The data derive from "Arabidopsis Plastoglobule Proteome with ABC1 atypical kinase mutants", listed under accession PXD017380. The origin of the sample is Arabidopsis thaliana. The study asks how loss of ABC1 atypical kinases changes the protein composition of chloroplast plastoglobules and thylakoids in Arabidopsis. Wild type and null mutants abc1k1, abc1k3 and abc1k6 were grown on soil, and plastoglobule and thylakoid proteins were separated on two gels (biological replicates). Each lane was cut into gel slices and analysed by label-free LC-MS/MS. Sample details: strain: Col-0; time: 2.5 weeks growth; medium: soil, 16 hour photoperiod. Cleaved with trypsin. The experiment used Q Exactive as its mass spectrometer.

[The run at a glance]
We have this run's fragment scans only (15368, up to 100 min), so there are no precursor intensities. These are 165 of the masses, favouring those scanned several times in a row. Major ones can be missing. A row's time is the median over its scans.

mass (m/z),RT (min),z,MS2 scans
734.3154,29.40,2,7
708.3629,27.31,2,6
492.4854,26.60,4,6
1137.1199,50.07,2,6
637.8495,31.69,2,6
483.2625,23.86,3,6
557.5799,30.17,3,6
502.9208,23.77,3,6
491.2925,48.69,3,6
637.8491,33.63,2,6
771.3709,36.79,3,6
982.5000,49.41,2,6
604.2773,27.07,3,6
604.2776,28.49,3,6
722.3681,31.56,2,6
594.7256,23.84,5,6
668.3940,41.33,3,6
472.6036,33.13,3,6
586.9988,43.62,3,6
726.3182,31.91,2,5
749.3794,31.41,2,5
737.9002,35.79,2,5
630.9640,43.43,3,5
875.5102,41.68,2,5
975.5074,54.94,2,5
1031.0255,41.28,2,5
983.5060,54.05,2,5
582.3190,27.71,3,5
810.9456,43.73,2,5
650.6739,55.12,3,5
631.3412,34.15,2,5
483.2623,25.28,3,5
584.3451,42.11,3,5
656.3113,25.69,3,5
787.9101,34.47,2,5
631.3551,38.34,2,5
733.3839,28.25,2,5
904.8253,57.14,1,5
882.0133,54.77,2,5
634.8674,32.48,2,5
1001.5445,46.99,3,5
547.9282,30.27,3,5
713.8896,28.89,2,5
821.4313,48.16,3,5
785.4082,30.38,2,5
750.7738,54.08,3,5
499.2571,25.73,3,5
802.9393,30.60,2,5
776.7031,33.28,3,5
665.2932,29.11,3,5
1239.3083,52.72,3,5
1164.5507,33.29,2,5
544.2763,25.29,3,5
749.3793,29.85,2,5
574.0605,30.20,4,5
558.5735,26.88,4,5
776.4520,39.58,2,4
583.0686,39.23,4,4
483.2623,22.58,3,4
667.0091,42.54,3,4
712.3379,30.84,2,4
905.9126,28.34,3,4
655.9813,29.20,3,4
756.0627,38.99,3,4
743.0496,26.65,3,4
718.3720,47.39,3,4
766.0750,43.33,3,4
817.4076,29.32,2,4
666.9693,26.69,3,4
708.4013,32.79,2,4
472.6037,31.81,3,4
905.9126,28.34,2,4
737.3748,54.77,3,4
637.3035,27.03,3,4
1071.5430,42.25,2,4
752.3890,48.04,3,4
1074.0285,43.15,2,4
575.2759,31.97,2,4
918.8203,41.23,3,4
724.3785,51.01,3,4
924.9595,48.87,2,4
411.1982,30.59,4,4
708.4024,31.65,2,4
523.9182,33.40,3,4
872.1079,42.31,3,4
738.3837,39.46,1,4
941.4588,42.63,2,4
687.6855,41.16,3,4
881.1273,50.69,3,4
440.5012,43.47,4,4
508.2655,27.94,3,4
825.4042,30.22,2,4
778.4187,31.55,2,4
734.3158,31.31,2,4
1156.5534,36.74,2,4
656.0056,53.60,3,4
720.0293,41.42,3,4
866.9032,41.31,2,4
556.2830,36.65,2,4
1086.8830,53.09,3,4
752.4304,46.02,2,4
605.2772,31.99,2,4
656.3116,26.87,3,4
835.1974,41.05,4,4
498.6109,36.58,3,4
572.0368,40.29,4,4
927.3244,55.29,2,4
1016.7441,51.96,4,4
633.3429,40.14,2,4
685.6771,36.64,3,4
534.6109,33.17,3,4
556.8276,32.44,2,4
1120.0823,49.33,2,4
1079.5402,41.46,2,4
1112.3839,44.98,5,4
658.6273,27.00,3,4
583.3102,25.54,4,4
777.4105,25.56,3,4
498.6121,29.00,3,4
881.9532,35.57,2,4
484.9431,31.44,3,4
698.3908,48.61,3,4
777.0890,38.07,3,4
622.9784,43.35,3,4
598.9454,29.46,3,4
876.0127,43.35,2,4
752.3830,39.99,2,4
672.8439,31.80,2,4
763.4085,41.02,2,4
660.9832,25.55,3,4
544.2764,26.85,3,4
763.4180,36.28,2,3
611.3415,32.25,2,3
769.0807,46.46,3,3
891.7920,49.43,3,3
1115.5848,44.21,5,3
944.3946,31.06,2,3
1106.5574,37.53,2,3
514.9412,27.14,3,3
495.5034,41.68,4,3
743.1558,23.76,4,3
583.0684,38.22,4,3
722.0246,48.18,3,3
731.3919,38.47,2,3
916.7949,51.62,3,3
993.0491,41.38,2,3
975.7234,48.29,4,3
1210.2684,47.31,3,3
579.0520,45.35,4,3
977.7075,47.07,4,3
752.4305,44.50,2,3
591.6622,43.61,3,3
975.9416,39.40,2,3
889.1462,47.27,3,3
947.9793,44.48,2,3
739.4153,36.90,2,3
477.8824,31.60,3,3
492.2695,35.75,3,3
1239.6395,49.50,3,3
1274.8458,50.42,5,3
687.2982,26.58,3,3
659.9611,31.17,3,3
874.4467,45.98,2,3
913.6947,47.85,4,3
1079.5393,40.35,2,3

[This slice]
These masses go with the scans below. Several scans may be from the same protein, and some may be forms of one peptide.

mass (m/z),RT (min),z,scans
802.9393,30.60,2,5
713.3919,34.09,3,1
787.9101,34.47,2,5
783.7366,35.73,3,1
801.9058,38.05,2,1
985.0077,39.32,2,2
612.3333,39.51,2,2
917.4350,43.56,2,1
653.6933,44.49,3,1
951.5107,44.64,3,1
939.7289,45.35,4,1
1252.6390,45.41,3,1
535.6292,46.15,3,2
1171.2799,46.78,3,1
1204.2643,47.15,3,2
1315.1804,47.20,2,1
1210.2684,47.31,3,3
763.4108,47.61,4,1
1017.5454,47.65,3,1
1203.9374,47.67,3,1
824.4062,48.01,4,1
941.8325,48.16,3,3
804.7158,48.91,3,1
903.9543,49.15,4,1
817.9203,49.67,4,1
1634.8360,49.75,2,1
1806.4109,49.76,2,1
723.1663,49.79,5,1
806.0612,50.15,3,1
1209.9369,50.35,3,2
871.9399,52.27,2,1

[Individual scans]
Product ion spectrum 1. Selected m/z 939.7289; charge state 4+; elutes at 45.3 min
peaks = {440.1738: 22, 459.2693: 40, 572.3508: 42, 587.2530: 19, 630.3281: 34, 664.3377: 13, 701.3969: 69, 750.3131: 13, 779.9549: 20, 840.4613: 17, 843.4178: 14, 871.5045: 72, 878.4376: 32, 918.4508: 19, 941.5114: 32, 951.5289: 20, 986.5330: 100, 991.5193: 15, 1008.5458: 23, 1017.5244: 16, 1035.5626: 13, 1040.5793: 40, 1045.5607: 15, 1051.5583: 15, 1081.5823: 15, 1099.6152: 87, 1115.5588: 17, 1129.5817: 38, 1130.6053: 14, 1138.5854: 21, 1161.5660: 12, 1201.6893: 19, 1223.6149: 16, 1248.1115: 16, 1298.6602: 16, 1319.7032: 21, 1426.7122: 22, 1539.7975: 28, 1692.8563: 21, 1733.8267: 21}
Candidates, best first:
- KQSQSAPLTVEEQIM[+15.9949]TIYTGTNGYLDGLEIGQVR, probable
From: ATP synthase subunit alpha, chloroplastic (atpA, P56757)
Fragment assignments:
m/z 459.2693: y4
m/z 572.3508: y5
m/z 701.3969: y6
m/z 871.5045: y8
m/z 986.5330: y9
m/z 1099.6152: y10
m/z 1319.7032: y12
m/z 1692.8563: y16
m/z 630.3281: b6
m/z 840.4613: b8
m/z 941.5114: b9
m/z 1040.5793: b10
m/z 1298.6602: b12
m/z 1426.7122: b13
m/z 1539.7975: b14

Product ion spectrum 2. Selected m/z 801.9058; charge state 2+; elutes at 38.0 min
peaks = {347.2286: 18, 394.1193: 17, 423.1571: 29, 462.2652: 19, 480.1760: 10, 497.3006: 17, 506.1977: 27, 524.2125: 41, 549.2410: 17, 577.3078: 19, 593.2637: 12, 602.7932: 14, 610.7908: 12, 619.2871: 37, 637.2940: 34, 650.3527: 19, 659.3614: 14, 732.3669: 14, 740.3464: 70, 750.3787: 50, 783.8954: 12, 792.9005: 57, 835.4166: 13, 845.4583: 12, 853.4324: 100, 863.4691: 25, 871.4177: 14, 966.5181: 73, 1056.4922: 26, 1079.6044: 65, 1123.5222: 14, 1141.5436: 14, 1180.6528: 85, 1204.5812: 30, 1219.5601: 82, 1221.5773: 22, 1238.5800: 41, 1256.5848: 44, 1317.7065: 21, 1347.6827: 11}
Candidates, best first:
- [+27.9949]-EQHTLIIYDDLSK, likely
From: ATP synthase subunit alpha, chloroplastic (atpA, P56757), if the peptide is right
Fragment assignments:
m/z 347.2286: y3
m/z 740.3464: y6
m/z 853.4324: y7
m/z 966.5181: y8
m/z 1079.6044: y9
m/z 1180.6528: y10
m/z 1317.7065: y11
m/z 659.3614: y11²⁺
m/z 423.1571: b3
m/z 524.2125: b4
m/z 637.2940: b5
m/z 750.3787: b6
m/z 863.4691: b7
m/z 1141.5436: b9
m/z 1256.5848: b10
m/z 835.4166: y7-H2O
m/z 650.3527: y11-H2O²⁺
m/z 506.1977: b4-H2O
m/z 619.2871: b5-H2O
m/z 732.3669: b6-H2O
m/z 845.4583: b7-H2O
m/z 1238.5800: b10-H2O
m/z 792.9005: prec-H2O²⁺

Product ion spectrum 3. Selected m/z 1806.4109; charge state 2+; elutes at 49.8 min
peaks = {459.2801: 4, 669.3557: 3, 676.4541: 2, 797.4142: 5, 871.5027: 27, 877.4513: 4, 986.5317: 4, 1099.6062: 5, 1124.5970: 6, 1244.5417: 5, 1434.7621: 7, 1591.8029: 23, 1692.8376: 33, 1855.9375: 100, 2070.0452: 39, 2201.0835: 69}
Relative to scan 1, the neutral mass is about 144.08 Da lighter. Shared peaks include scan 1's y8, y9, y10 and y16.
Candidates, best first:
- QSQSAPLTVEEQIMTIYTGTNGYLDGLEIGQVR, probable
From: ATP synthase subunit alpha, chloroplastic (atpA, P56757)
Fragment assignments:
m/z 871.5027: y8
m/z 986.5317: y9
m/z 1099.6062: y10
m/z 1591.8029: y15
m/z 1692.8376: y16
m/z 1855.9375: y17
m/z 2070.0452: y19
m/z 2201.0835: y20

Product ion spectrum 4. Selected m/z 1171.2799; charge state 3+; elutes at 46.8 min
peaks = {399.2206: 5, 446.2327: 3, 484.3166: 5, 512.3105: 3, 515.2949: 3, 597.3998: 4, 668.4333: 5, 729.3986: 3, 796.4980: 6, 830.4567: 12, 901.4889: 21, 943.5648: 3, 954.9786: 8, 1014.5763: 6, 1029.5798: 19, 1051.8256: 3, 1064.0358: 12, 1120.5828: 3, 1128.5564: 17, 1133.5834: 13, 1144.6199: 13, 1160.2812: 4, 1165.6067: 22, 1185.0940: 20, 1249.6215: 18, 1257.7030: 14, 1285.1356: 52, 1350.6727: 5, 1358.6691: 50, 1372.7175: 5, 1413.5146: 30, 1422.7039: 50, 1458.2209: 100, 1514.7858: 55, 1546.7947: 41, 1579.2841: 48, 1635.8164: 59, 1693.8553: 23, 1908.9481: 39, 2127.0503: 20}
Candidates, best first:
- LKLELAQFAELEAFSQFSSDLDKATQNQLAR, confident
From: ATP synthase subunit alpha, chloroplastic (atpA, P56757)
Fragment assignments:
m/z 729.3986: y6
m/z 830.4567: y7
m/z 901.4889: y8
m/z 1029.5798: y9
m/z 515.2949: y9²⁺
m/z 1144.6199: y10
m/z 1257.7030: y11
m/z 1372.7175: y12
m/z 1546.7947: y14
m/z 1693.8553: y15
m/z 1908.9481: y17
m/z 954.9786: y17²⁺
m/z 2127.0503: y19
m/z 1064.0358: y19²⁺
m/z 1128.5564: y20²⁺
m/z 1185.0940: y21²⁺
m/z 1249.6215: y22²⁺
m/z 1285.1356: y23²⁺
m/z 1358.6691: y24²⁺
m/z 1422.7039: y25²⁺
m/z 1458.2209: y26²⁺
m/z 1579.2841: y28²⁺
m/z 1635.8164: y29²⁺
m/z 1133.5834: y30³⁺
m/z 484.3166: b4
m/z 597.3998: b5
m/z 668.4333: b6
m/z 796.4980: b7
m/z 943.5648: b8
m/z 1165.6067: prec-NH3³⁺

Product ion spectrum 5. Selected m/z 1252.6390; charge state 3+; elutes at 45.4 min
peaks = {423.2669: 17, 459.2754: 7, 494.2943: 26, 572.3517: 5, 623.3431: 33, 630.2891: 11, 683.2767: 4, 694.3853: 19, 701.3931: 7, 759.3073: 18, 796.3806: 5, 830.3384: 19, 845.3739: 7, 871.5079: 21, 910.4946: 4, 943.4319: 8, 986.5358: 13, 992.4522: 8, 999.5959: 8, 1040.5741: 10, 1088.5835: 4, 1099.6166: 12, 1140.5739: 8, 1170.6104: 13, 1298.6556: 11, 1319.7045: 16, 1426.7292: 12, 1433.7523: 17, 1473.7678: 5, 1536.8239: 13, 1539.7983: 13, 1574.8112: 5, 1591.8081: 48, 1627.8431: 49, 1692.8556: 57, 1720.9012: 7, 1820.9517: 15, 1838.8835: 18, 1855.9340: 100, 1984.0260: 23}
Same neutral mass as scan 1, at another charge and at about the same time. Recurring here: that scan's y4, y5, y6, y8, y9, y10, y12 and y16.
Candidates, best first:
- KQSQSAPLTVEEQIM[+15.9949]TIYTGTNGYLDGLEIGQVR, probable
From: ATP synthase subunit alpha, chloroplastic (atpA, P56757)
Fragment assignments:
m/z 459.2754: y4
m/z 572.3517: y5
m/z 701.3931: y6
m/z 871.5079: y8
m/z 986.5358: y9
m/z 1099.6166: y10
m/z 1319.7045: y12
m/z 1433.7523: y13
m/z 1591.8081: y15
m/z 1692.8556: y16
m/z 1855.9340: y17
m/z 1040.5741: b10
m/z 1298.6556: b12
m/z 1426.7292: b13
m/z 1539.7983: b14
m/z 623.3431: y11-NH3²⁺
m/z 1574.8112: y15-NH3
m/z 1838.8835: y17-NH3

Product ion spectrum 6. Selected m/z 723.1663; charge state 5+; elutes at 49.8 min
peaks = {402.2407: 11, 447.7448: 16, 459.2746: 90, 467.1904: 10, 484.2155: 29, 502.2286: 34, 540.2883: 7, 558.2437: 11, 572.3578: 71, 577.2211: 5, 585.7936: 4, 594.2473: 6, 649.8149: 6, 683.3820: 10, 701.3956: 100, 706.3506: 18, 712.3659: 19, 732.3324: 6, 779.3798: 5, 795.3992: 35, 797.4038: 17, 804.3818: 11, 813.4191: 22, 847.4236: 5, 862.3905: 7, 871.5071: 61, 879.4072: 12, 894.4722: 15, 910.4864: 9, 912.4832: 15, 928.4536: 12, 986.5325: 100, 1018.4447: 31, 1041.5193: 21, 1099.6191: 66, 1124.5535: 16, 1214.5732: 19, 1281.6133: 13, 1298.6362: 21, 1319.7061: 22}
Same neutral mass as scan 3, at another charge and at about the same time. The peaks in common include that scan's y8, y9 and y10.
Candidates, best first:
- QSQSAPLTVEEQIMTIYTGTNGYLDGLEIGQVR, probable
From: ATP synthase subunit alpha, chloroplastic (atpA, P56757)
Fragment assignments:
m/z 402.2407: y3
m/z 459.2746: y4
m/z 572.3578: y5
m/z 701.3956: y6
m/z 871.5071: y8
m/z 986.5325: y9
m/z 1099.6191: y10
m/z 1319.7061: y12
m/z 928.4536: y17²⁺
m/z 502.2286: b5
m/z 712.3659: b7
m/z 813.4191: b8
m/z 912.4832: b9
m/z 1041.5193: b10
m/z 1298.6362: b12
m/z 683.3820: y6-H2O
m/z 484.2155: b5-H2O
m/z 795.3992: b8-H2O
m/z 894.4722: b9-H2O
m/z 1281.6133: b12-NH3

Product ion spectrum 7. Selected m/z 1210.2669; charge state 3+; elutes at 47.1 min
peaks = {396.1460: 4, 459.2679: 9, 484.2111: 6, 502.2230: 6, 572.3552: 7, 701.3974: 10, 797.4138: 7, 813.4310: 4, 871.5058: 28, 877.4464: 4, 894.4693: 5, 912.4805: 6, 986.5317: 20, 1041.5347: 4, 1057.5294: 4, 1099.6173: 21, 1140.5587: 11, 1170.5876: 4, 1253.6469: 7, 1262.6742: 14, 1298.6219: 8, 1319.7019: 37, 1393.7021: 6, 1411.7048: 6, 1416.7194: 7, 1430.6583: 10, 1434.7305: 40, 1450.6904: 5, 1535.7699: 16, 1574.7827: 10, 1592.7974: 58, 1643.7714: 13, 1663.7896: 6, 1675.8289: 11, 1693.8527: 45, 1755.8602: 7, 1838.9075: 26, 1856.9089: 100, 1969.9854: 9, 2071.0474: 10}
Against scan 3, the neutral mass is about 16.97 Da heavier. The peaks in common include that scan's y8, y9 and y10.
Candidates, best first:
- QSQSAPLTVEEQIM[+15.9949]TIYTGTN[+0.9840]GYLDGLEIGQVR, confident
From: ATP synthase subunit alpha, chloroplastic (atpA, P56757)
Fragment assignments:
m/z 459.2679: y4
m/z 572.3552: y5
m/z 701.3974: y6
m/z 871.5058: y8
m/z 986.5317: y9
m/z 1099.6173: y10
m/z 1262.6742: y11
m/z 1319.7019: y12
m/z 1434.7305: y13
m/z 1535.7699: y14
m/z 1592.7974: y15
m/z 1693.8527: y16
m/z 1856.9089: y17
m/z 1969.9854: y18
m/z 2071.0474: y19
m/z 502.2230: b5
m/z 912.4805: b9
m/z 1041.5347: b10
m/z 1298.6219: b12
m/z 1411.7048: b13
m/z 1416.7194: y13-H2O
m/z 1574.7827: y15-H2O
m/z 1675.8289: y16-H2O
m/z 1838.9075: y17-H2O
m/z 1450.6904: y26-NH3²⁺
m/z 484.2111: b5-H2O
m/z 894.4693: b9-H2O
m/z 1393.7021: b13-H2O
m/z 1755.8602: b16-NH3

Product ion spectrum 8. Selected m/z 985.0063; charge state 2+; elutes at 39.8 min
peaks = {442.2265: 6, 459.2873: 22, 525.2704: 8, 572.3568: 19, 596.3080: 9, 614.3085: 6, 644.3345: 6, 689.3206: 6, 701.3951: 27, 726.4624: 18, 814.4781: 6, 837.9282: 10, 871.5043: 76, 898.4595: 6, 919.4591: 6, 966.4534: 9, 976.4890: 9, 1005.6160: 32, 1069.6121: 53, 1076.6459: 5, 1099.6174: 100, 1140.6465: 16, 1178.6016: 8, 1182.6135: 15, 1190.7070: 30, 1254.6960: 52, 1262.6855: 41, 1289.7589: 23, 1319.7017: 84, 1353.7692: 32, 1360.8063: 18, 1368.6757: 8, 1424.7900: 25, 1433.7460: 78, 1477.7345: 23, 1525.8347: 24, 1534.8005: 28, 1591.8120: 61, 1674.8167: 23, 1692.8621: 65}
Against scan 6, the neutral mass is about 1642.80 Da lighter. The peaks in common include that scan's y5, y6, y8, y10 and y12.
Candidates, best first:
- IYTGTNGYLDGLEIGQVR, confident
From: ATP synthase subunit alpha, chloroplastic (atpA, P56757)
Fragment assignments:
m/z 572.3568: y5
m/z 701.3951: y6
m/z 814.4781: y7
m/z 871.5043: y8
m/z 1099.6174: y10
m/z 1262.6855: y11
m/z 1319.7017: y12
m/z 1433.7460: y13
m/z 1534.8005: y14
m/z 1591.8120: y15
m/z 1692.8621: y16
m/z 837.9282: y16-H2O²⁺
m/z 919.4591: y17-H2O²⁺
m/z 689.3206: b7-H2O
m/z 966.4534: b9-NH3
m/z 976.4890: prec-NH3²⁺

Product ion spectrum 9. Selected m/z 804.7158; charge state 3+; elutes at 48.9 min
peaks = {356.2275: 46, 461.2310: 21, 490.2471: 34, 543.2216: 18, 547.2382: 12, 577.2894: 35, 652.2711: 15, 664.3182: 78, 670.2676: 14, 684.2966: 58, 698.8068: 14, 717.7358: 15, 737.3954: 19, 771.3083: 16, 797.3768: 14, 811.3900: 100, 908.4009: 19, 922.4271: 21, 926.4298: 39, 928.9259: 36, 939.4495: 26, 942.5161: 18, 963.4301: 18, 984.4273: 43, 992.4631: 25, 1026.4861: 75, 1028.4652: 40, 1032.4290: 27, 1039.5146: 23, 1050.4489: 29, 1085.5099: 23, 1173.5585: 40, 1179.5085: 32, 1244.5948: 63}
Candidates, best first:
- LELAQFAELEAFSQFSSDLDK with an aluminium ion in place of three protons (+23.958 Da); the site is not settled, probable
From: ATP synthase subunit alpha, chloroplastic (atpA, P56757)
Fragment assignments:
m/z 577.2894: y5
m/z 664.3182: y6
m/z 811.3900: y7
m/z 939.4495: y8
m/z 1026.4861: y9
m/z 1173.5585: y10
m/z 1244.5948: y11
m/z 1085.5099: y19²⁺
m/z 926.4298: b8
m/z 1039.5146: b9
m/z 922.4271: y8-NH3
m/z 461.2310: y8-H2O²⁺

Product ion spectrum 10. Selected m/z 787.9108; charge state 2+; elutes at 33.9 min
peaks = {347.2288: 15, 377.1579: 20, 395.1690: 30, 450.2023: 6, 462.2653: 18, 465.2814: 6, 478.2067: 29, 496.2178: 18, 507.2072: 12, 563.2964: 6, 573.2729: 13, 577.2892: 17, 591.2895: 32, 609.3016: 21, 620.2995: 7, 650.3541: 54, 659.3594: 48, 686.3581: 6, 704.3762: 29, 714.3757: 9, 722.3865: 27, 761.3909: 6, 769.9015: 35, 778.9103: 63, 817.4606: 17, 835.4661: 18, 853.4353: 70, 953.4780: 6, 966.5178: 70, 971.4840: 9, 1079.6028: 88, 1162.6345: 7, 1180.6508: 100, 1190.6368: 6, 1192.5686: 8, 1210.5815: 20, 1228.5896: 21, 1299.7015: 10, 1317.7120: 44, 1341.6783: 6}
Candidates, best first:
- EQHTLIIYDDLSK, confident
From: ATP synthase subunit alpha, chloroplastic (atpA, P56757)
Fragment assignments:
m/z 347.2288: y3
m/z 577.2892: y5
m/z 853.4353: y7
m/z 966.5178: y8
m/z 1079.6028: y9
m/z 1180.6508: y10
m/z 1317.7120: y11
m/z 659.3594: y11²⁺
m/z 395.1690: b3
m/z 496.2178: b4
m/z 609.3016: b5
m/z 722.3865: b6
m/z 835.4661: b7
m/z 1228.5896: b10
m/z 1341.6783: b11
m/z 1162.6345: y10-H2O
m/z 1299.7015: y11-H2O
m/z 650.3541: y11-H2O²⁺
m/z 377.1579: b3-H2O
m/z 478.2067: b4-H2O
m/z 591.2895: b5-H2O
m/z 704.3762: b6-H2O
m/z 817.4606: b7-H2O
m/z 1210.5815: b10-H2O
m/z 778.9103: prec-H2O²⁺
m/z 465.2814: internal HTLI
m/z 507.2072: internal IYDD

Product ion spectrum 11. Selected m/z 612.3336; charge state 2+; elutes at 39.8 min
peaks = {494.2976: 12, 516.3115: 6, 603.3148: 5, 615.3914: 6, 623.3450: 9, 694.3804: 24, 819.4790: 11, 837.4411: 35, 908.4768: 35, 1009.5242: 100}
Candidates, best first:
- TLTAE[+14.0157]AESFLK, probable
From: ATP synthase subunit alpha, chloroplastic (atpA, P56757)
Fragment assignments:
m/z 494.2976: y4
m/z 623.3450: y5
m/z 694.3804: y6
m/z 837.4411: y7
m/z 908.4768: y8
m/z 1009.5242: y9

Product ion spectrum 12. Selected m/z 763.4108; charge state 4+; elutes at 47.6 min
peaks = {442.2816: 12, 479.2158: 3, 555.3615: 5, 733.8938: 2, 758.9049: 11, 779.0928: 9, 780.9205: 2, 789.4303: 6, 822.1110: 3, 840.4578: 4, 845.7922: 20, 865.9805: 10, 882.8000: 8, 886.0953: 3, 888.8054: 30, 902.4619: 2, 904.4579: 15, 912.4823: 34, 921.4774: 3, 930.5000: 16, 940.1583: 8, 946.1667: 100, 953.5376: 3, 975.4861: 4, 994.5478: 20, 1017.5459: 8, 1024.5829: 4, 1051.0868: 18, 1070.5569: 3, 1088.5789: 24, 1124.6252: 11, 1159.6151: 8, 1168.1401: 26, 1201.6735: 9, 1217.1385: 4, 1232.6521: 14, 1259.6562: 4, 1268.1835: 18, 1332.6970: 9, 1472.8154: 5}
Candidates, best first:
- TLTAEAESFLKEGIQEQLERFLLQEK, probable
From: ATP synthase subunit alpha, chloroplastic (atpA, P56757)
Fragment assignments:
m/z 780.9205: y12²⁺
m/z 865.9805: y14²⁺
m/z 930.5000: y15²⁺
m/z 994.5478: y16²⁺
m/z 1051.0868: y17²⁺
m/z 1124.6252: y18²⁺
m/z 1168.1401: y19²⁺
m/z 779.0928: y19³⁺
m/z 1232.6521: y20²⁺
m/z 822.1110: y20³⁺
m/z 1268.1835: y21²⁺
m/z 845.7922: y21³⁺
m/z 1332.6970: y22²⁺
m/z 888.8054: y22³⁺
m/z 912.4823: y23³⁺
m/z 946.1667: y24³⁺
m/z 1159.6151: y19-NH3²⁺
m/z 1259.6562: y21-NH3²⁺
m/z 758.9049: prec-H2O⁴⁺
Likely co-fragmented peptide: SVYEPLQTGLIAIDSM[+15.9949]IPIGR (3+), giving y4 442.2816, b4 479.2158, y5 555.3615, y7 789.4303, y8 904.4579, b9 975.4861, y9 1017.5459, y10 1088.5789, y14 1472.8154

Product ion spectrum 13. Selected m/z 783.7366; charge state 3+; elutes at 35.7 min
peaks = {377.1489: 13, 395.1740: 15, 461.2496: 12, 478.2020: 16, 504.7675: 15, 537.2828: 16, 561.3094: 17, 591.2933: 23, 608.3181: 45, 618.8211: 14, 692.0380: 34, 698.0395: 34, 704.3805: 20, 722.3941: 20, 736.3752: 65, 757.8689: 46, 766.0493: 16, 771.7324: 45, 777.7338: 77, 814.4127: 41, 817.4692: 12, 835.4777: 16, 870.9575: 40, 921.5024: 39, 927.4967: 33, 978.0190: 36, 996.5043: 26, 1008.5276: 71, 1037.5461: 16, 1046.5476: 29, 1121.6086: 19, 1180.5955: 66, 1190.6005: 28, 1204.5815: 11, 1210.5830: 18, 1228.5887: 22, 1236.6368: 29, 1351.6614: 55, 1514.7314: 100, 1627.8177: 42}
Compared with scan 10, this peptide measures about 774.38 Da heavier. The peaks in common include that scan's b3, b6, b7 and b10. Shifted by that mass, divided by the ion's charge: that scan's y3 to 1121.6086 (y9 here), y5 to 1351.6614 (y11 here), y7 to 1627.8177 (y13 here), y11²⁺ to 1046.5476 (y17²⁺ here).
Candidates, best first:
- EQHTLIIYDDLSK[+57.0215]QAQAYR, probable
From: ATP synthase subunit alpha, chloroplastic (atpA, P56757)
Fragment assignments:
m/z 537.2828: y4
m/z 608.3181: y5
m/z 736.3752: y6
m/z 921.5024: y7
m/z 461.2496: y7²⁺
m/z 1008.5276: y8
m/z 504.7675: y8²⁺
m/z 1121.6086: y9
m/z 561.3094: y9²⁺
m/z 1236.6368: y10
m/z 618.8211: y10²⁺
m/z 1351.6614: y11
m/z 1514.7314: y12
m/z 757.8689: y12²⁺
m/z 1627.8177: y13
m/z 814.4127: y13²⁺
m/z 870.9575: y14²⁺
m/z 927.4967: y15²⁺
m/z 978.0190: y16²⁺
m/z 1046.5476: y17²⁺
m/z 698.0395: y17³⁺
m/z 395.1740: b3
m/z 722.3941: b6
m/z 835.4777: b7
m/z 1228.5887: b10
m/z 1037.5461: y17-H2O²⁺
m/z 478.2020: b4-H2O
m/z 591.2933: b5-H2O
m/z 704.3805: b6-H2O
m/z 817.4692: b7-H2O
m/z 1210.5830: b10-H2O
m/z 777.7338: prec-H2O³⁺

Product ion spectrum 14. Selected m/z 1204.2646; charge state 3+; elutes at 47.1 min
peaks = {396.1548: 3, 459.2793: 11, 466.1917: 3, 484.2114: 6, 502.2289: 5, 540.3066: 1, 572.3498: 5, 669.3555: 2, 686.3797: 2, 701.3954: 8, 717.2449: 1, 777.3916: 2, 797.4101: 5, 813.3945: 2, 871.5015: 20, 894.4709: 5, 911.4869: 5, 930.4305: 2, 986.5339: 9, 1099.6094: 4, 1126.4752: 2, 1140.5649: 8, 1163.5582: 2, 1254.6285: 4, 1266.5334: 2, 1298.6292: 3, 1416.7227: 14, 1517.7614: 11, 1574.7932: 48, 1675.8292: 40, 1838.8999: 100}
Candidates, best first:
- QSQSAPLTVEEQIM[+15.9949]TIYTGTN[-17.0265]GYLDGLEIGQVR, possible
From: ATP synthase subunit alpha, chloroplastic (atpA, P56757), if the peptide is right
Fragment assignments:
m/z 572.3498: y5
m/z 701.3954: y6
m/z 871.5015: y8
m/z 986.5339: y9
m/z 1099.6094: y10
m/z 1416.7227: y13
m/z 1517.7614: y14
m/z 1574.7932: y15
m/z 1675.8292: y16
m/z 1838.8999: y17
m/z 502.2289: b5
m/z 813.3945: b8
m/z 1298.6292: b12
m/z 484.2114: b5-H2O
m/z 894.4709: b9-H2O
m/z 540.3066: internal PLTVE

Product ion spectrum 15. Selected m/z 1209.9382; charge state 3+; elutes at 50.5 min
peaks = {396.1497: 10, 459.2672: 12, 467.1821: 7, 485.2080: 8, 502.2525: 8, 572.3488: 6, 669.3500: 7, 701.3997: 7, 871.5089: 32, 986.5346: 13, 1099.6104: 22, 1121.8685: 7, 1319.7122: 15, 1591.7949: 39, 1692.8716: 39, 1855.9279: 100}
Relative to scan 7, the neutral mass is about 0.99 Da lighter. Recurring here: that scan's y4, y5, y6, y8, y9, y10 and y12. Shifted by that mass: scan 7's y15 to 1591.7949, y16 to 1692.8716, y17 to 1855.9279.
Candidates, best first:
- QSQSAPLTVEEQIM[+15.9949]TIYTGTNGYLDGLEIGQVR, probable
From: ATP synthase subunit alpha, chloroplastic (atpA, P56757)
Fragment assignments:
m/z 459.2672: y4
m/z 572.3488: y5
m/z 701.3997: y6
m/z 871.5089: y8
m/z 986.5346: y9
m/z 1099.6104: y10
m/z 1319.7122: y12
m/z 1591.7949: y15
m/z 1692.8716: y16
m/z 1855.9279: y17
m/z 485.2080: b5-NH3
m/z 669.3500: internal PLTVEE

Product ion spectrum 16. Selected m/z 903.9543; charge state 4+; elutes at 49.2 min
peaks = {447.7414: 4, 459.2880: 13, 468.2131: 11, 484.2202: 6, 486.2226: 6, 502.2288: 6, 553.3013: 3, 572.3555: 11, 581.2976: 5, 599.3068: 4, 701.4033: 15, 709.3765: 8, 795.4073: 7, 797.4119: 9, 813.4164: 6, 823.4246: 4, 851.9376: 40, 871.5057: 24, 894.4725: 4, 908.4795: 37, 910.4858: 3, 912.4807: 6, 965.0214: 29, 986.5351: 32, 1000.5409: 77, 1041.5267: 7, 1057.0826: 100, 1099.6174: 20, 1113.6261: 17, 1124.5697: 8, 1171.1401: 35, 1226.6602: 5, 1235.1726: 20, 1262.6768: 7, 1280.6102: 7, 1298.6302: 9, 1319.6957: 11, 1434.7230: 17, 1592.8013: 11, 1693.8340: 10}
Relative to scan 3, the neutral mass is about 0.98 Da heavier. The peaks in common include scan 3's y8, y9 and y10. Moved by the same mass: that scan's y15 to 1592.8013, y16 to 1693.8340.
Candidates, best first:
- QSQSAPLTVEEQIMTIYTGTN[+0.9840]GYLDGLEIGQVR, probable
From: ATP synthase subunit alpha, chloroplastic (atpA, P56757)
Fragment assignments:
m/z 572.3555: y5
m/z 701.4033: y6
m/z 871.5057: y8
m/z 986.5351: y9
m/z 1099.6174: y10
m/z 1262.6768: y11
m/z 1319.6957: y12
m/z 1434.7230: y13
m/z 1592.8013: y15
m/z 1693.8340: y16
m/z 502.2288: b5
m/z 813.4164: b8
m/z 912.4807: b9
m/z 1041.5267: b10
m/z 1298.6302: b12
m/z 484.2202: b5-H2O
m/z 795.4073: b8-H2O
m/z 894.4725: b9-H2O
m/z 1280.6102: b12-H2O
m/z 486.2226: internal VEEQ

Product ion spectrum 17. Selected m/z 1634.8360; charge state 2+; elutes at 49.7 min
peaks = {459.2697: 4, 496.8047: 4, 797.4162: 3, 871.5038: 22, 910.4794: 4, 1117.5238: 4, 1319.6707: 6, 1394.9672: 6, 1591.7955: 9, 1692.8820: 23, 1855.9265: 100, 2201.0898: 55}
Compared with scan 3, the neutral mass is about 343.15 Da lighter. Recurring here: that scan's y8, y15, y17 and y20.
Candidates, best first:
- SAPLTVEEQIMTIYTGTNGYLDGLEIGQVR, possible
From: ATP synthase subunit alpha, chloroplastic (atpA, P56757), if the peptide is right
Fragment assignments:
m/z 459.2697: y4
m/z 871.5038: y8
m/z 1319.6707: y12
m/z 1591.7955: y15
m/z 1692.8820: y16
m/z 1855.9265: y17
m/z 2201.0898: y20

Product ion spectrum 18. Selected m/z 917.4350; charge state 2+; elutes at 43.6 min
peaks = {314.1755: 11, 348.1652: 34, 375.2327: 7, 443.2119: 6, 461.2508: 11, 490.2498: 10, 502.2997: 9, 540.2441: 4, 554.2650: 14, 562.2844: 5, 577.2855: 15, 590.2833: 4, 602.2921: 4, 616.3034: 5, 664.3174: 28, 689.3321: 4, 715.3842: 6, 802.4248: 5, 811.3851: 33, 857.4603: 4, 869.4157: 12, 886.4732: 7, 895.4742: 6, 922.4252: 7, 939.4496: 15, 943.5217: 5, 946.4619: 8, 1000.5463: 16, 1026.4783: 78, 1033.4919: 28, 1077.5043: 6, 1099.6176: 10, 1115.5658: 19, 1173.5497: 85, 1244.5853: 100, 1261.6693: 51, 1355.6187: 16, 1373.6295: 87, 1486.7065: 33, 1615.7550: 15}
Against scan 9, this peptide measures about 578.27 Da lighter. The peaks in common include that scan's y5, y6, y7, y8, y9, y10 and y11.
Candidates, best first:
- FAELEAFSQFSSDLDK, confident
From: ATP synthase subunit alpha, chloroplastic (atpA, P56757)
Fragment assignments:
m/z 490.2498: y4
m/z 577.2855: y5
m/z 664.3174: y6
m/z 811.3851: y7
m/z 939.4496: y8
m/z 1026.4783: y9
m/z 1173.5497: y10
m/z 1244.5853: y11
m/z 1373.6295: y12
m/z 1486.7065: y13
m/z 1615.7550: y14
m/z 590.2833: b5
m/z 922.4252: y8-NH3
m/z 1355.6187: y12-H2O
m/z 443.2119: internal AELE

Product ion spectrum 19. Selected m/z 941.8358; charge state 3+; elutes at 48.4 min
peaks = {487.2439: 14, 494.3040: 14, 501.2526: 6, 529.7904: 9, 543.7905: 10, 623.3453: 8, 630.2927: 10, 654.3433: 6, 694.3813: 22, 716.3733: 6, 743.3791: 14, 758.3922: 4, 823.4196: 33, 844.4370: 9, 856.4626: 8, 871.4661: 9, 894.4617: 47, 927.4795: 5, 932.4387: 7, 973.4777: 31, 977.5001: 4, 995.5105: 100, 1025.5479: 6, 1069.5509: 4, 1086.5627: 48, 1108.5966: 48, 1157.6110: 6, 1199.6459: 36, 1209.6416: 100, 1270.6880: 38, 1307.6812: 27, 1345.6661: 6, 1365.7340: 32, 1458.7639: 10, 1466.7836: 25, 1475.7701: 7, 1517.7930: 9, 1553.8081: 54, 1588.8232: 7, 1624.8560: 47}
Against scan 11, the neutral mass is about 1599.83 Da heavier. Shared peaks include that scan's y4, y5 and y6.
Candidates, best first:
- TNKPQFQEIIASTK[+27.9949]TLTAEAESFLK, probable
From: ATP synthase subunit alpha, chloroplastic (atpA, P56757)
Fragment assignments:
m/z 494.3040: y4
m/z 623.3453: y5
m/z 694.3813: y6
m/z 823.4196: y7
m/z 894.4617: y8
m/z 995.5105: y9
m/z 1108.5966: y10
m/z 1209.6416: y11
m/z 1365.7340: y12
m/z 1466.7836: y13
m/z 1553.8081: y14
m/z 1624.8560: y15
m/z 716.3733: b6
m/z 844.4370: b7
m/z 973.4777: b8
m/z 487.2439: b8²⁺
m/z 1086.5627: b9
m/z 543.7905: b9²⁺
m/z 1199.6459: b10
m/z 1270.6880: b11
m/z 1458.7639: b13
m/z 977.5001: y9-H2O
m/z 501.2526: internal PQFQ
m/z 630.2927: internal PQFQE
m/z 743.3791: internal PQFQEI

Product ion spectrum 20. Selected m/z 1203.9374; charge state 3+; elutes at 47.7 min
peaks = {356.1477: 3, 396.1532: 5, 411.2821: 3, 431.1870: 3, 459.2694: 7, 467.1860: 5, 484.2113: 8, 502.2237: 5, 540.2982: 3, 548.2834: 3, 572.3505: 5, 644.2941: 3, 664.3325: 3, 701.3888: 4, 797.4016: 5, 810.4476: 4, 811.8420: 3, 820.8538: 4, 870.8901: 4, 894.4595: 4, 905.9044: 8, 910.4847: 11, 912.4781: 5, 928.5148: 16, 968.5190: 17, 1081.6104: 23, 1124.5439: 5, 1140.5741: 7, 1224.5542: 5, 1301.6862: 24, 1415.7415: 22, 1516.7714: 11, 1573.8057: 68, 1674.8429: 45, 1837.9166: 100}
Candidates, best first:
- QSQSAPLTVEEQIM[+15.9949]TIYTGTNGYLD[-18.0106]GLEIGQVR, unlikely
From: ATP synthase subunit alpha, chloroplastic (atpA, P56757), if the peptide is right
Fragment assignments:
m/z 459.2694: y4
m/z 572.3505: y5
m/z 701.3888: y6
m/z 968.5190: y9
m/z 1081.6104: y10
m/z 1301.6862: y12
m/z 1415.7415: y13
m/z 1516.7714: y14
m/z 1573.8057: y15
m/z 1674.8429: y16
m/z 1837.9166: y17
m/z 431.1870: b4
m/z 502.2237: b5
m/z 912.4781: b9
m/z 484.2113: b5-H2O
m/z 894.4595: b9-H2O

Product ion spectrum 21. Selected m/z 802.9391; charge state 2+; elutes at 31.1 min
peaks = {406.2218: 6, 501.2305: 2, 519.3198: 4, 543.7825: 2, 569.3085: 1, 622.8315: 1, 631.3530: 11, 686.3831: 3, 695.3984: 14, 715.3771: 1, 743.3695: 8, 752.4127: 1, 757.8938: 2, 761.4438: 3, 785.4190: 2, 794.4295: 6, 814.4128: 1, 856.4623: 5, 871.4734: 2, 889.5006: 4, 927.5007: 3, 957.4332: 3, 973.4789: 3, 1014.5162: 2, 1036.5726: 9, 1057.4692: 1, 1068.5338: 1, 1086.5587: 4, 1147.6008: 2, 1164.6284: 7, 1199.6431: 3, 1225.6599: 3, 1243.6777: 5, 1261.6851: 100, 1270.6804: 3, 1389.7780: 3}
Relative to scan 19, the neutral mass is about 1218.62 Da lighter. Recurring here: that scan's b8, b9, b9²⁺, b10 and b11.
Candidates, best first:
- TNKPQFQEIIASTK, confident
From: ATP synthase subunit alpha, chloroplastic (atpA, P56757)
Fragment assignments:
m/z 519.3198: y5
m/z 761.4438: y7
m/z 889.5006: y8
m/z 1036.5726: y9
m/z 1164.6284: y10
m/z 1261.6851: y11
m/z 631.3530: y11²⁺
m/z 1389.7780: y12
m/z 695.3984: y12²⁺
m/z 752.4127: y13²⁺
m/z 569.3085: b5
m/z 973.4789: b8
m/z 1086.5587: b9
m/z 543.7825: b9²⁺
m/z 1199.6431: b10
m/z 1270.6804: b11
m/z 1147.6008: y10-NH3
m/z 1243.6777: y11-H2O
m/z 622.8315: y11-NH3²⁺
m/z 686.3831: y12-H2O²⁺
m/z 794.4295: prec-NH3²⁺
m/z 743.3695: internal PQFQEI

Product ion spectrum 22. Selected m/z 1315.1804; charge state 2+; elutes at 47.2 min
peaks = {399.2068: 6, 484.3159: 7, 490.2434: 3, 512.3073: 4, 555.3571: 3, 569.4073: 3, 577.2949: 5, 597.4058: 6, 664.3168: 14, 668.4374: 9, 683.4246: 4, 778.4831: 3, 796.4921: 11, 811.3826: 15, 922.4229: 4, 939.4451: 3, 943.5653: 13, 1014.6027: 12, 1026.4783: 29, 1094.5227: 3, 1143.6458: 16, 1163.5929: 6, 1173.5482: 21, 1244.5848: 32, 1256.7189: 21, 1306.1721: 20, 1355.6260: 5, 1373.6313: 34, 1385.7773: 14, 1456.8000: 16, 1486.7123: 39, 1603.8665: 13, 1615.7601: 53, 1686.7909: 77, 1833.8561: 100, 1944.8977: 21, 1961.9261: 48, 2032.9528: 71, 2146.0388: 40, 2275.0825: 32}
Compared with scan 18, the neutral mass is about 795.49 Da heavier. Shared peaks include scan 18's y7, y8, y9, y10, y11, y12, y13 and y14. Shifted by that mass: scan 18's b5 to 1385.7773 (b12 here).
Candidates, best first:
- LKLELAQFAELEAFSQFSSDLDK, confident
From: ATP synthase subunit alpha, chloroplastic (atpA, P56757)
Fragment assignments:
m/z 664.3168: y6
m/z 811.3826: y7
m/z 939.4451: y8
m/z 1026.4783: y9
m/z 1173.5482: y10
m/z 1244.5848: y11
m/z 1373.6313: y12
m/z 1486.7123: y13
m/z 1615.7601: y14
m/z 1686.7909: y15
m/z 1833.8561: y16
m/z 1961.9261: y17
m/z 2032.9528: y18
m/z 2146.0388: y19
m/z 2275.0825: y20
m/z 484.3159: b4
m/z 597.4058: b5
m/z 668.4374: b6
m/z 796.4921: b7
m/z 943.5653: b8
m/z 1014.6027: b9
m/z 1143.6458: b10
m/z 1256.7189: b11
m/z 1385.7773: b12
m/z 1456.8000: b13
m/z 1603.8665: b14
m/z 922.4229: y8-NH3
m/z 1355.6260: y12-H2O
m/z 1944.8977: y17-NH3
m/z 778.4831: b7-H2O
m/z 569.4073: a5
m/z 1306.1721: prec-H2O²⁺

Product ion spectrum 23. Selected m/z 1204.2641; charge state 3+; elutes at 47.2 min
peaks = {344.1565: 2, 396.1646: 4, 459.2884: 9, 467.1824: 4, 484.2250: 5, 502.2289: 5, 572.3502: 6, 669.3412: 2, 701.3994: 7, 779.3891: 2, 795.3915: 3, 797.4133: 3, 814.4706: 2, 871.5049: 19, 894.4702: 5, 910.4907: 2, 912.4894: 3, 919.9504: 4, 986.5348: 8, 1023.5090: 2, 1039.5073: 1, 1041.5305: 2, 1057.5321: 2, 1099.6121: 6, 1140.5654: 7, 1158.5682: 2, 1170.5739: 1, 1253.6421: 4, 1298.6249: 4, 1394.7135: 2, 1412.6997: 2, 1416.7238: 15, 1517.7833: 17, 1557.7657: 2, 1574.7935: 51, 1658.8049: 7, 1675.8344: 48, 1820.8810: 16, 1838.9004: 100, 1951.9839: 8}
Relative to scan 15, this peptide measures about 17.02 Da lighter. Recurring here: scan 15's y5, y6, y8, y9 and y10. Moved by the same mass: scan 15's y15 to 1574.7935, y16 to 1675.8344, y17 to 1838.9004.
Candidates, best first:
- QSQSAPLTVEEQIM[+15.9949]TIYTGTN[-17.0265]GYLDGLEIGQVR, likely
From: ATP synthase subunit alpha, chloroplastic (atpA, P56757), if the peptide is right
Fragment assignments:
m/z 572.3502: y5
m/z 701.3994: y6
m/z 814.4706: y7
m/z 871.5049: y8
m/z 986.5348: y9
m/z 1099.6121: y10
m/z 1416.7238: y13
m/z 1517.7833: y14
m/z 1574.7935: y15
m/z 1675.8344: y16
m/z 1838.9004: y17
m/z 919.9504: y17²⁺
m/z 1951.9839: y18
m/z 344.1565: b3
m/z 502.2289: b5
m/z 912.4894: b9
m/z 1041.5305: b10
m/z 1170.5739: b11
m/z 1298.6249: b12
m/z 1557.7657: y15-NH3
m/z 779.3891: y15-NH3²⁺
m/z 1658.8049: y16-NH3
m/z 1820.8810: y17-H2O
m/z 484.2250: b5-H2O
m/z 795.3915: b8-H2O
m/z 894.4702: b9-H2O
m/z 1023.5090: b10-H2O

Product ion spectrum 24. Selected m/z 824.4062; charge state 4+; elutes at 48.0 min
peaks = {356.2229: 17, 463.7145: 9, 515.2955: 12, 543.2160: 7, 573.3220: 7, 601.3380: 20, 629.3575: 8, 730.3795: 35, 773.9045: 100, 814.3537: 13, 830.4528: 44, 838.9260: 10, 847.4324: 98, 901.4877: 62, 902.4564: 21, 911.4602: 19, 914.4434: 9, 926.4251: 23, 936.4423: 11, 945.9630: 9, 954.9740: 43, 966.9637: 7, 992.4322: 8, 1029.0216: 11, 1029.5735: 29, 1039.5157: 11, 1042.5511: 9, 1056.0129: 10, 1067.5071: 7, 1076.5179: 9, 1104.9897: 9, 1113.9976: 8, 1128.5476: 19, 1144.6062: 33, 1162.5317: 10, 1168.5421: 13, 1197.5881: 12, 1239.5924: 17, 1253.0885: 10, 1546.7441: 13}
Relative to scan 4, the neutral mass is about 217.22 Da lighter. The peaks in common include scan 4's y7, y8, y9, y9²⁺, y10, y17²⁺ and y20²⁺.
Candidates, best first:
- LELAQFAELEAFSQFSSDLDKATQNQLAR with an aluminium ion in place of three protons (+23.958 Da); the site is not settled, probable
From: ATP synthase subunit alpha, chloroplastic (atpA, P56757)
Fragment assignments:
m/z 601.3380: y5
m/z 830.4528: y7
m/z 901.4877: y8
m/z 1029.5735: y9
m/z 515.2955: y9²⁺
m/z 1144.6062: y10
m/z 629.3575: y11²⁺
m/z 730.3795: y13²⁺
m/z 773.9045: y14²⁺
m/z 847.4324: y15²⁺
m/z 911.4602: y16²⁺
m/z 954.9740: y17²⁺
m/z 1128.5476: y20²⁺
m/z 356.2229: b3
m/z 926.4251: b8
m/z 1039.5157: b9
m/z 1168.5421: b10
m/z 1239.5924: b11
m/z 838.9260: y15-NH3²⁺
m/z 902.4564: y16-H2O²⁺
m/z 945.9630: y17-H2O²⁺
m/z 1253.0885: y22-NH3²⁺

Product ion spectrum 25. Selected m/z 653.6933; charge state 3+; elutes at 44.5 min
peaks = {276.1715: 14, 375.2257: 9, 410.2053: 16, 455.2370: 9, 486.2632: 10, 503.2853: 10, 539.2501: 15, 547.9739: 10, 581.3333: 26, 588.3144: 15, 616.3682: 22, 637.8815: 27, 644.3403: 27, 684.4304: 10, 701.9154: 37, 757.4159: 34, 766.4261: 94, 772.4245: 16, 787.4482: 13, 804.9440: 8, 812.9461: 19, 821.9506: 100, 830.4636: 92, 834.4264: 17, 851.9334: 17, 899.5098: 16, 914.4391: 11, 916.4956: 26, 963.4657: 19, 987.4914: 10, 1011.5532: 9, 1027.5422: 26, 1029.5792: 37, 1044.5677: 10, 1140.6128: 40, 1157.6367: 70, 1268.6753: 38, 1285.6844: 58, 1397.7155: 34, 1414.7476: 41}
Candidates, best first:
- EGIQEQLERFLLQEKV, confident
From: ATP synthase subunit alpha, chloroplastic (atpA, P56757)
Fragment assignments:
m/z 375.2257: y3
m/z 503.2853: y4
m/z 616.3682: y5
m/z 581.3333: y9²⁺
m/z 637.8815: y10²⁺
m/z 701.9154: y11²⁺
m/z 766.4261: y12²⁺
m/z 830.4636: y13²⁺
m/z 486.2632: y4-NH3
m/z 757.4159: y12-H2O²⁺
m/z 821.9506: y13-NH3²⁺
m/z 410.2053: b4-H2O
m/z 539.2501: b5-H2O

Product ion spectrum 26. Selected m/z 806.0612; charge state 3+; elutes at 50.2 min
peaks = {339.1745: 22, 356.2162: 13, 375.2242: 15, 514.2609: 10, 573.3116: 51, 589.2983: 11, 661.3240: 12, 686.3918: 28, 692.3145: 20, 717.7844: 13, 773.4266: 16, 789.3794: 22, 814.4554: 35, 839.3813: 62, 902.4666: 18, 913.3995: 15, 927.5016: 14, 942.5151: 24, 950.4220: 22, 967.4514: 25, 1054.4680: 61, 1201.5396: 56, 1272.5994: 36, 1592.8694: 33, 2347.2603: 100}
Candidates, best first:
- LELAQFAELEAFSQFS[+27.9949]SDLDK, possible
- LELAQFAELEAFSQFSS[+27.9949]DLDK, possible
Positional isomers that this scan does not fully resolve.
From: ATP synthase subunit alpha, chloroplastic (atpA, P56757)
Fragment assignments, taking the likeliest candidate:
m/z 375.2242: y3
m/z 692.3145: y6
m/z 839.3813: y7
m/z 967.4514: y8
m/z 1054.4680: y9
m/z 1201.5396: y10
m/z 1272.5994: y11
m/z 356.2162: b3
m/z 773.4266: b7
m/z 902.4666: b8
m/z 950.4220: y8-NH3

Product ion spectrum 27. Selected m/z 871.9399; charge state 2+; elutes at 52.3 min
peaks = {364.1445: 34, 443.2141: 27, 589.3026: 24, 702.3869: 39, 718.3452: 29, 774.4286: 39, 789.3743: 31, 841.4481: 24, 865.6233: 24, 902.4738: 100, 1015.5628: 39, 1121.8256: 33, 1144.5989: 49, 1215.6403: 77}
Candidates, best first:
- LELAQFAELEAFSQF, probable
From: ATP synthase subunit alpha, chloroplastic (atpA, P56757)
Fragment assignments:
m/z 702.3869: b6
m/z 902.4738: b8
m/z 1015.5628: b9
m/z 1144.5989: b10
m/z 1215.6403: b11

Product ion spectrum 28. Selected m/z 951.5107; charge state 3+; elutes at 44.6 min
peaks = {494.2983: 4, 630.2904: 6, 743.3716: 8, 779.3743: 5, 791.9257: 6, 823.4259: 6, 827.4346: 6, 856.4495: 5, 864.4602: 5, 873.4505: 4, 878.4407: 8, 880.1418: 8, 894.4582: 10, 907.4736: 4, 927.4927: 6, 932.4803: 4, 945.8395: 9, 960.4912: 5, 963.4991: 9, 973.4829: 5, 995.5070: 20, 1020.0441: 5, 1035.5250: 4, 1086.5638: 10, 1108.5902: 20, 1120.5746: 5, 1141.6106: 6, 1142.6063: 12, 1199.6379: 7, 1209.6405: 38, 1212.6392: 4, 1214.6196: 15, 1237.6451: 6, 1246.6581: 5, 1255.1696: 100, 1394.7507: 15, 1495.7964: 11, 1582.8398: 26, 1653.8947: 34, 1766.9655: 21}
Relative to scan 19, this peptide measures about 29.02 Da heavier. Recurring here: that scan's b9, b10, y4, y7, y8, y9, y10 and y11. Shifted by that mass: that scan's y12 to 1394.7507, y13 to 1495.7964, y14 to 1582.8398, y15 to 1653.8947.
Candidates, best first:
- TNKPQFQEIIASTK[+57.0215]TLTAEAESFLK, probable
From: ATP synthase subunit alpha, chloroplastic (atpA, P56757)
Fragment assignments:
m/z 494.2983: y4
m/z 823.4259: y7
m/z 894.4582: y8
m/z 995.5070: y9
m/z 1108.5902: y10
m/z 1209.6405: y11
m/z 1394.7507: y12
m/z 1495.7964: y13
m/z 1582.8398: y14
m/z 791.9257: y14²⁺
m/z 1653.8947: y15
m/z 827.4346: y15²⁺
m/z 1766.9655: y16
m/z 1142.6063: y20²⁺
m/z 1255.1696: y22²⁺
m/z 973.4829: b8
m/z 1086.5638: b9
m/z 1199.6379: b10
m/z 1246.6581: y22-NH3²⁺
m/z 864.4602: b15-NH3²⁺
m/z 1214.6196: b22-H2O²⁺
m/z 945.8395: prec-NH3³⁺
m/z 630.2904: internal PQFQE
m/z 743.3716: internal PQFQEI

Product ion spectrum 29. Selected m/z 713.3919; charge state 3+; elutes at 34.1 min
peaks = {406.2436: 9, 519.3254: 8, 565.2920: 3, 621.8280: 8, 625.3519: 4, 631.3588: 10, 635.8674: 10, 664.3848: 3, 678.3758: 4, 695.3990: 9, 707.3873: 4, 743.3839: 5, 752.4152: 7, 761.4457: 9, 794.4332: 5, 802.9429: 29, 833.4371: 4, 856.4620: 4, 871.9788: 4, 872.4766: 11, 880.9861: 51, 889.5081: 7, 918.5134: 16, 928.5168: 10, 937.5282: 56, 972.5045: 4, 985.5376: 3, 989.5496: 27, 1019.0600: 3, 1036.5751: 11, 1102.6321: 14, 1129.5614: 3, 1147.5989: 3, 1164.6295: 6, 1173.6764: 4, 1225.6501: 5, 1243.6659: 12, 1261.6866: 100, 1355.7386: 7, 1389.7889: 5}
Relative to scan 21, this peptide measures about 533.29 Da heavier. Shared peaks include scan 21's y7, y8, y9, y10, y11, y12, y12²⁺ and y13²⁺.
Candidates, best first:
- TYLK[+27.9949]TNKPQFQEIIASTK, probable
From: ATP synthase subunit alpha, chloroplastic (atpA, P56757)
Fragment assignments:
m/z 761.4457: y7
m/z 889.5081: y8
m/z 1036.5751: y9
m/z 1164.6295: y10
m/z 1261.6866: y11
m/z 1389.7889: y12
m/z 695.3990: y12²⁺
m/z 752.4152: y13²⁺
m/z 802.9429: y14²⁺
m/z 880.9861: y15²⁺
m/z 937.5282: y16²⁺
m/z 625.3519: y16³⁺
m/z 1019.0600: y17²⁺
m/z 872.4766: y8-NH3
m/z 1147.5989: y10-NH3
m/z 1243.6659: y11-H2O
m/z 794.4332: y14-NH3²⁺
m/z 871.9788: y15-H2O²⁺
m/z 928.5168: y16-H2O²⁺
m/z 707.3873: prec-H2O³⁺

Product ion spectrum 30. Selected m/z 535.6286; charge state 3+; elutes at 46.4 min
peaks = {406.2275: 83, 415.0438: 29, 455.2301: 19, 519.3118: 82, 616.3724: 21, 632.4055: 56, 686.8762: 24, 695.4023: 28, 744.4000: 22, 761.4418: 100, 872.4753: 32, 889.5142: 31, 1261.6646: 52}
The same neutral mass as scan 21, at another charge, but 15 min later. Shared peaks include scan 21's y5, y7, y8, y11 and y12²⁺.
Candidates, best first:
- TNKPQFQEIIASTK, confident
From: ATP synthase subunit alpha, chloroplastic (atpA, P56757)
Fragment assignments:
m/z 406.2275: y4
m/z 519.3118: y5
m/z 632.4055: y6
m/z 761.4418: y7
m/z 889.5142: y8
m/z 1261.6646: y11
m/z 695.4023: y12²⁺
m/z 744.4000: y7-NH3
m/z 872.4753: y8-NH3
m/z 686.8762: y12-NH3²⁺

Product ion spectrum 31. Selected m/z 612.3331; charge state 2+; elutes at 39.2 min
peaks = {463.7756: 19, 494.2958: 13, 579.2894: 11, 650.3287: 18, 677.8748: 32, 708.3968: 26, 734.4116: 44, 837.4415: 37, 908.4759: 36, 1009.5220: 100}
Same precursor as scan 11. A modification may sit on another residue here, which would move the fragments between the two sites. The peaks in common include scan 11's y4, y7, y8 and y9.
Candidates, best first:
- TLTAEAE[+14.0157]SFLK, probable
From: ATP synthase subunit alpha, chloroplastic (atpA, P56757)
Fragment assignments:
m/z 494.2958: y4
m/z 708.3968: y6
m/z 837.4415: y7
m/z 908.4759: y8
m/z 1009.5220: y9

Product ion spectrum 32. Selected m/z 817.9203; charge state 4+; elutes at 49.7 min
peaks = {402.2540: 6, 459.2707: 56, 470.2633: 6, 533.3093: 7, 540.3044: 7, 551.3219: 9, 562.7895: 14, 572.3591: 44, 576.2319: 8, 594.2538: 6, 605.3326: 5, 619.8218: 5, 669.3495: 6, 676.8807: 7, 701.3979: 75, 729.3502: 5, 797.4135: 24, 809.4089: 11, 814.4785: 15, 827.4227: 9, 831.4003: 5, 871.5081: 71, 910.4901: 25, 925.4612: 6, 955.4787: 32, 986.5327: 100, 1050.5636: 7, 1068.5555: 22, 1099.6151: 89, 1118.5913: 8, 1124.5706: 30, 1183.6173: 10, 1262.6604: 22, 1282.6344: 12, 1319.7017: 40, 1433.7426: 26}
Compared with scan 6, the neutral mass is about 343.14 Da lighter. Shared peaks include that scan's y4, y5, y6, y8, y9, y10 and y12. Shifted by that mass: scan 6's b12 to 955.4787 (b9 here).
Candidates, best first:
- SAPLTVEEQIMTIYTGTNGYLDGLEIGQVR, probable
From: ATP synthase subunit alpha, chloroplastic (atpA, P56757)
Fragment assignments:
m/z 402.2540: y3
m/z 459.2707: y4
m/z 572.3591: y5
m/z 701.3979: y6
m/z 814.4785: y7
m/z 871.5081: y8
m/z 986.5327: y9
m/z 1099.6151: y10
m/z 1319.7017: y12
m/z 1433.7426: y13
m/z 470.2633: b5
m/z 827.4227: b8
m/z 955.4787: b9
m/z 1068.5555: b10
m/z 551.3219: b6-H2O
m/z 809.4089: b8-H2O
m/z 1050.5636: b10-H2O
m/z 1282.6344: b12-H2O
m/z 540.3044: internal PLTVE
m/z 669.3495: internal PLTVEE

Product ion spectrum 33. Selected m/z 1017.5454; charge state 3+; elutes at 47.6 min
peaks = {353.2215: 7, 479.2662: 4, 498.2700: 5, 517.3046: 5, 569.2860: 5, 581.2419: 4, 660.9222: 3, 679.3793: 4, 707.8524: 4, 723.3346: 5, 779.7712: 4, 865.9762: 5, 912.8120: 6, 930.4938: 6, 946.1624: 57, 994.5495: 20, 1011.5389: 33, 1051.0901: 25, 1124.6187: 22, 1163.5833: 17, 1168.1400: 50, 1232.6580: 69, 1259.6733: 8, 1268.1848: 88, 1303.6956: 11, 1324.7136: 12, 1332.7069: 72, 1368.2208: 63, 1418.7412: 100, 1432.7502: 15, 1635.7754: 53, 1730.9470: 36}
Same neutral mass as scan 12, at another charge and at about the same time. Recurring here: scan 12's y16²⁺, y17²⁺, y18²⁺, y19²⁺, y20²⁺, y21²⁺, y22²⁺ and y24³⁺.
Candidates, best first:
- TLTAEAESFLKEGIQEQLERFLLQEK, probable
From: ATP synthase subunit alpha, chloroplastic (atpA, P56757)
Fragment assignments:
m/z 517.3046: y4
m/z 1730.9470: y14
m/z 865.9762: y14²⁺
m/z 930.4938: y15²⁺
m/z 994.5495: y16²⁺
m/z 1051.0901: y17²⁺
m/z 1124.6187: y18²⁺
m/z 1168.1400: y19²⁺
m/z 1232.6580: y20²⁺
m/z 1268.1848: y21²⁺
m/z 1332.7069: y22²⁺
m/z 1368.2208: y23²⁺
m/z 1418.7412: y24²⁺
m/z 946.1624: y24³⁺
m/z 1259.6733: y21-NH3²⁺
m/z 569.2860: b6-H2O
m/z 1011.5389: prec-H2O³⁺

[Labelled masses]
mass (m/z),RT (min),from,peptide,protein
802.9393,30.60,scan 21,TNKPQFQEIIASTK,atpA
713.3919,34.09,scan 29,TYLK[+27.9949]TNKPQFQEIIASTK,atpA
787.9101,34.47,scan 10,EQHTLIIYDDLSK,atpA
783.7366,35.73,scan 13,EQHTLIIYDDLSK[+57.0215]QAQAYR,atpA
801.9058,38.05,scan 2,[+27.9949]-EQHTLIIYDDLSK (uncertain),"atpA, if the peptide is right"
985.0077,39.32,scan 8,IYTGTNGYLDGLEIGQVR,atpA
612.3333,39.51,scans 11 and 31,TLTAE[+14.0157]AESFLK,atpA
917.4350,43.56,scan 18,FAELEAFSQFSSDLDK,atpA
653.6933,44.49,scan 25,EGIQEQLERFLLQEKV,atpA
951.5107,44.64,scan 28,TNKPQFQEIIASTK[+57.0215]TLTAEAESFLK,atpA
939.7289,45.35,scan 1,KQSQSAPLTVEEQIM[+15.9949]TIYTGTNGYLDGLEIGQVR,atpA
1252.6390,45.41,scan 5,KQSQSAPLTVEEQIM[+15.9949]TIYTGTNGYLDGLEIGQVR,atpA
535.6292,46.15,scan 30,TNKPQFQEIIASTK,atpA
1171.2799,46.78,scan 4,LKLELAQFAELEAFSQFSSDLDKATQNQLAR,atpA
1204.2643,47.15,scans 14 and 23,QSQSAPLTVEEQIM[+15.9949]TIYTGTN[-17.0265]GYLDGLEIGQVR (uncertain),"atpA, if the peptide is right"
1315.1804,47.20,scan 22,LKLELAQFAELEAFSQFSSDLDK,atpA
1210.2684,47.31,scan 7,QSQSAPLTVEEQIM[+15.9949]TIYTGTN[+0.9840]GYLDGLEIGQVR,atpA
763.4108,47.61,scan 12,TLTAEAESFLKEGIQEQLERFLLQEK,atpA
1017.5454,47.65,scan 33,TLTAEAESFLKEGIQEQLERFLLQEK,atpA
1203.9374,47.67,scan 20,QSQSAPLTVEEQIM[+15.9949]TIYTGTNGYLD[-18.0106]GLEIGQVR (only a guess),"atpA, if the peptide is right"
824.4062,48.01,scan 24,LELAQFAELEAFSQFSSDLDKATQNQLAR with an aluminium ion in place of three protons (+23.958 Da) (unlocalised),atpA
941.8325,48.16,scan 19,TNKPQFQEIIASTK[+27.9949]TLTAEAESFLK,atpA
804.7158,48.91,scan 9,LELAQFAELEAFSQFSSDLDK + an aluminium ion in place of three protons (+23.958 Da) (site open),atpA
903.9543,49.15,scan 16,QSQSAPLTVEEQIMTIYTGTN[+0.9840]GYLDGLEIGQVR,atpA
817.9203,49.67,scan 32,SAPLTVEEQIMTIYTGTNGYLDGLEIGQVR,atpA
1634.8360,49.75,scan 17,SAPLTVEEQIMTIYTGTNGYLDGLEIGQVR (uncertain),"atpA, if the peptide is right"
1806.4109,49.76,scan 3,QSQSAPLTVEEQIMTIYTGTNGYLDGLEIGQVR,atpA
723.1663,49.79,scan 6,QSQSAPLTVEEQIMTIYTGTNGYLDGLEIGQVR,atpA
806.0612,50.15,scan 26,LELAQFAELEAFSQFS[+27.9949]SDLDK (site uncertain),atpA
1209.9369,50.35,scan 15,QSQSAPLTVEEQIM[+15.9949]TIYTGTNGYLDGLEIGQVR,atpA
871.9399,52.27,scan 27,LELAQFAELEAFSQF,atpA

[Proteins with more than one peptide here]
- Scans 1, 3, 4, 5, 6, 7, 8, 9, 10, 11, 12, 13, 15, 16, 18, 19, 21, 22, 24, 25, 26, 27, 28, 29, 30, 31, 32 and 33: 18 peptides of ATP synthase subunit alpha, chloroplastic (atpA, P56757). These scans cover residues 254-272, 383-413, 422-455 and 463-507 of its 507 residues. Scans 2, 14, 17, 20 and 23 may belong here too.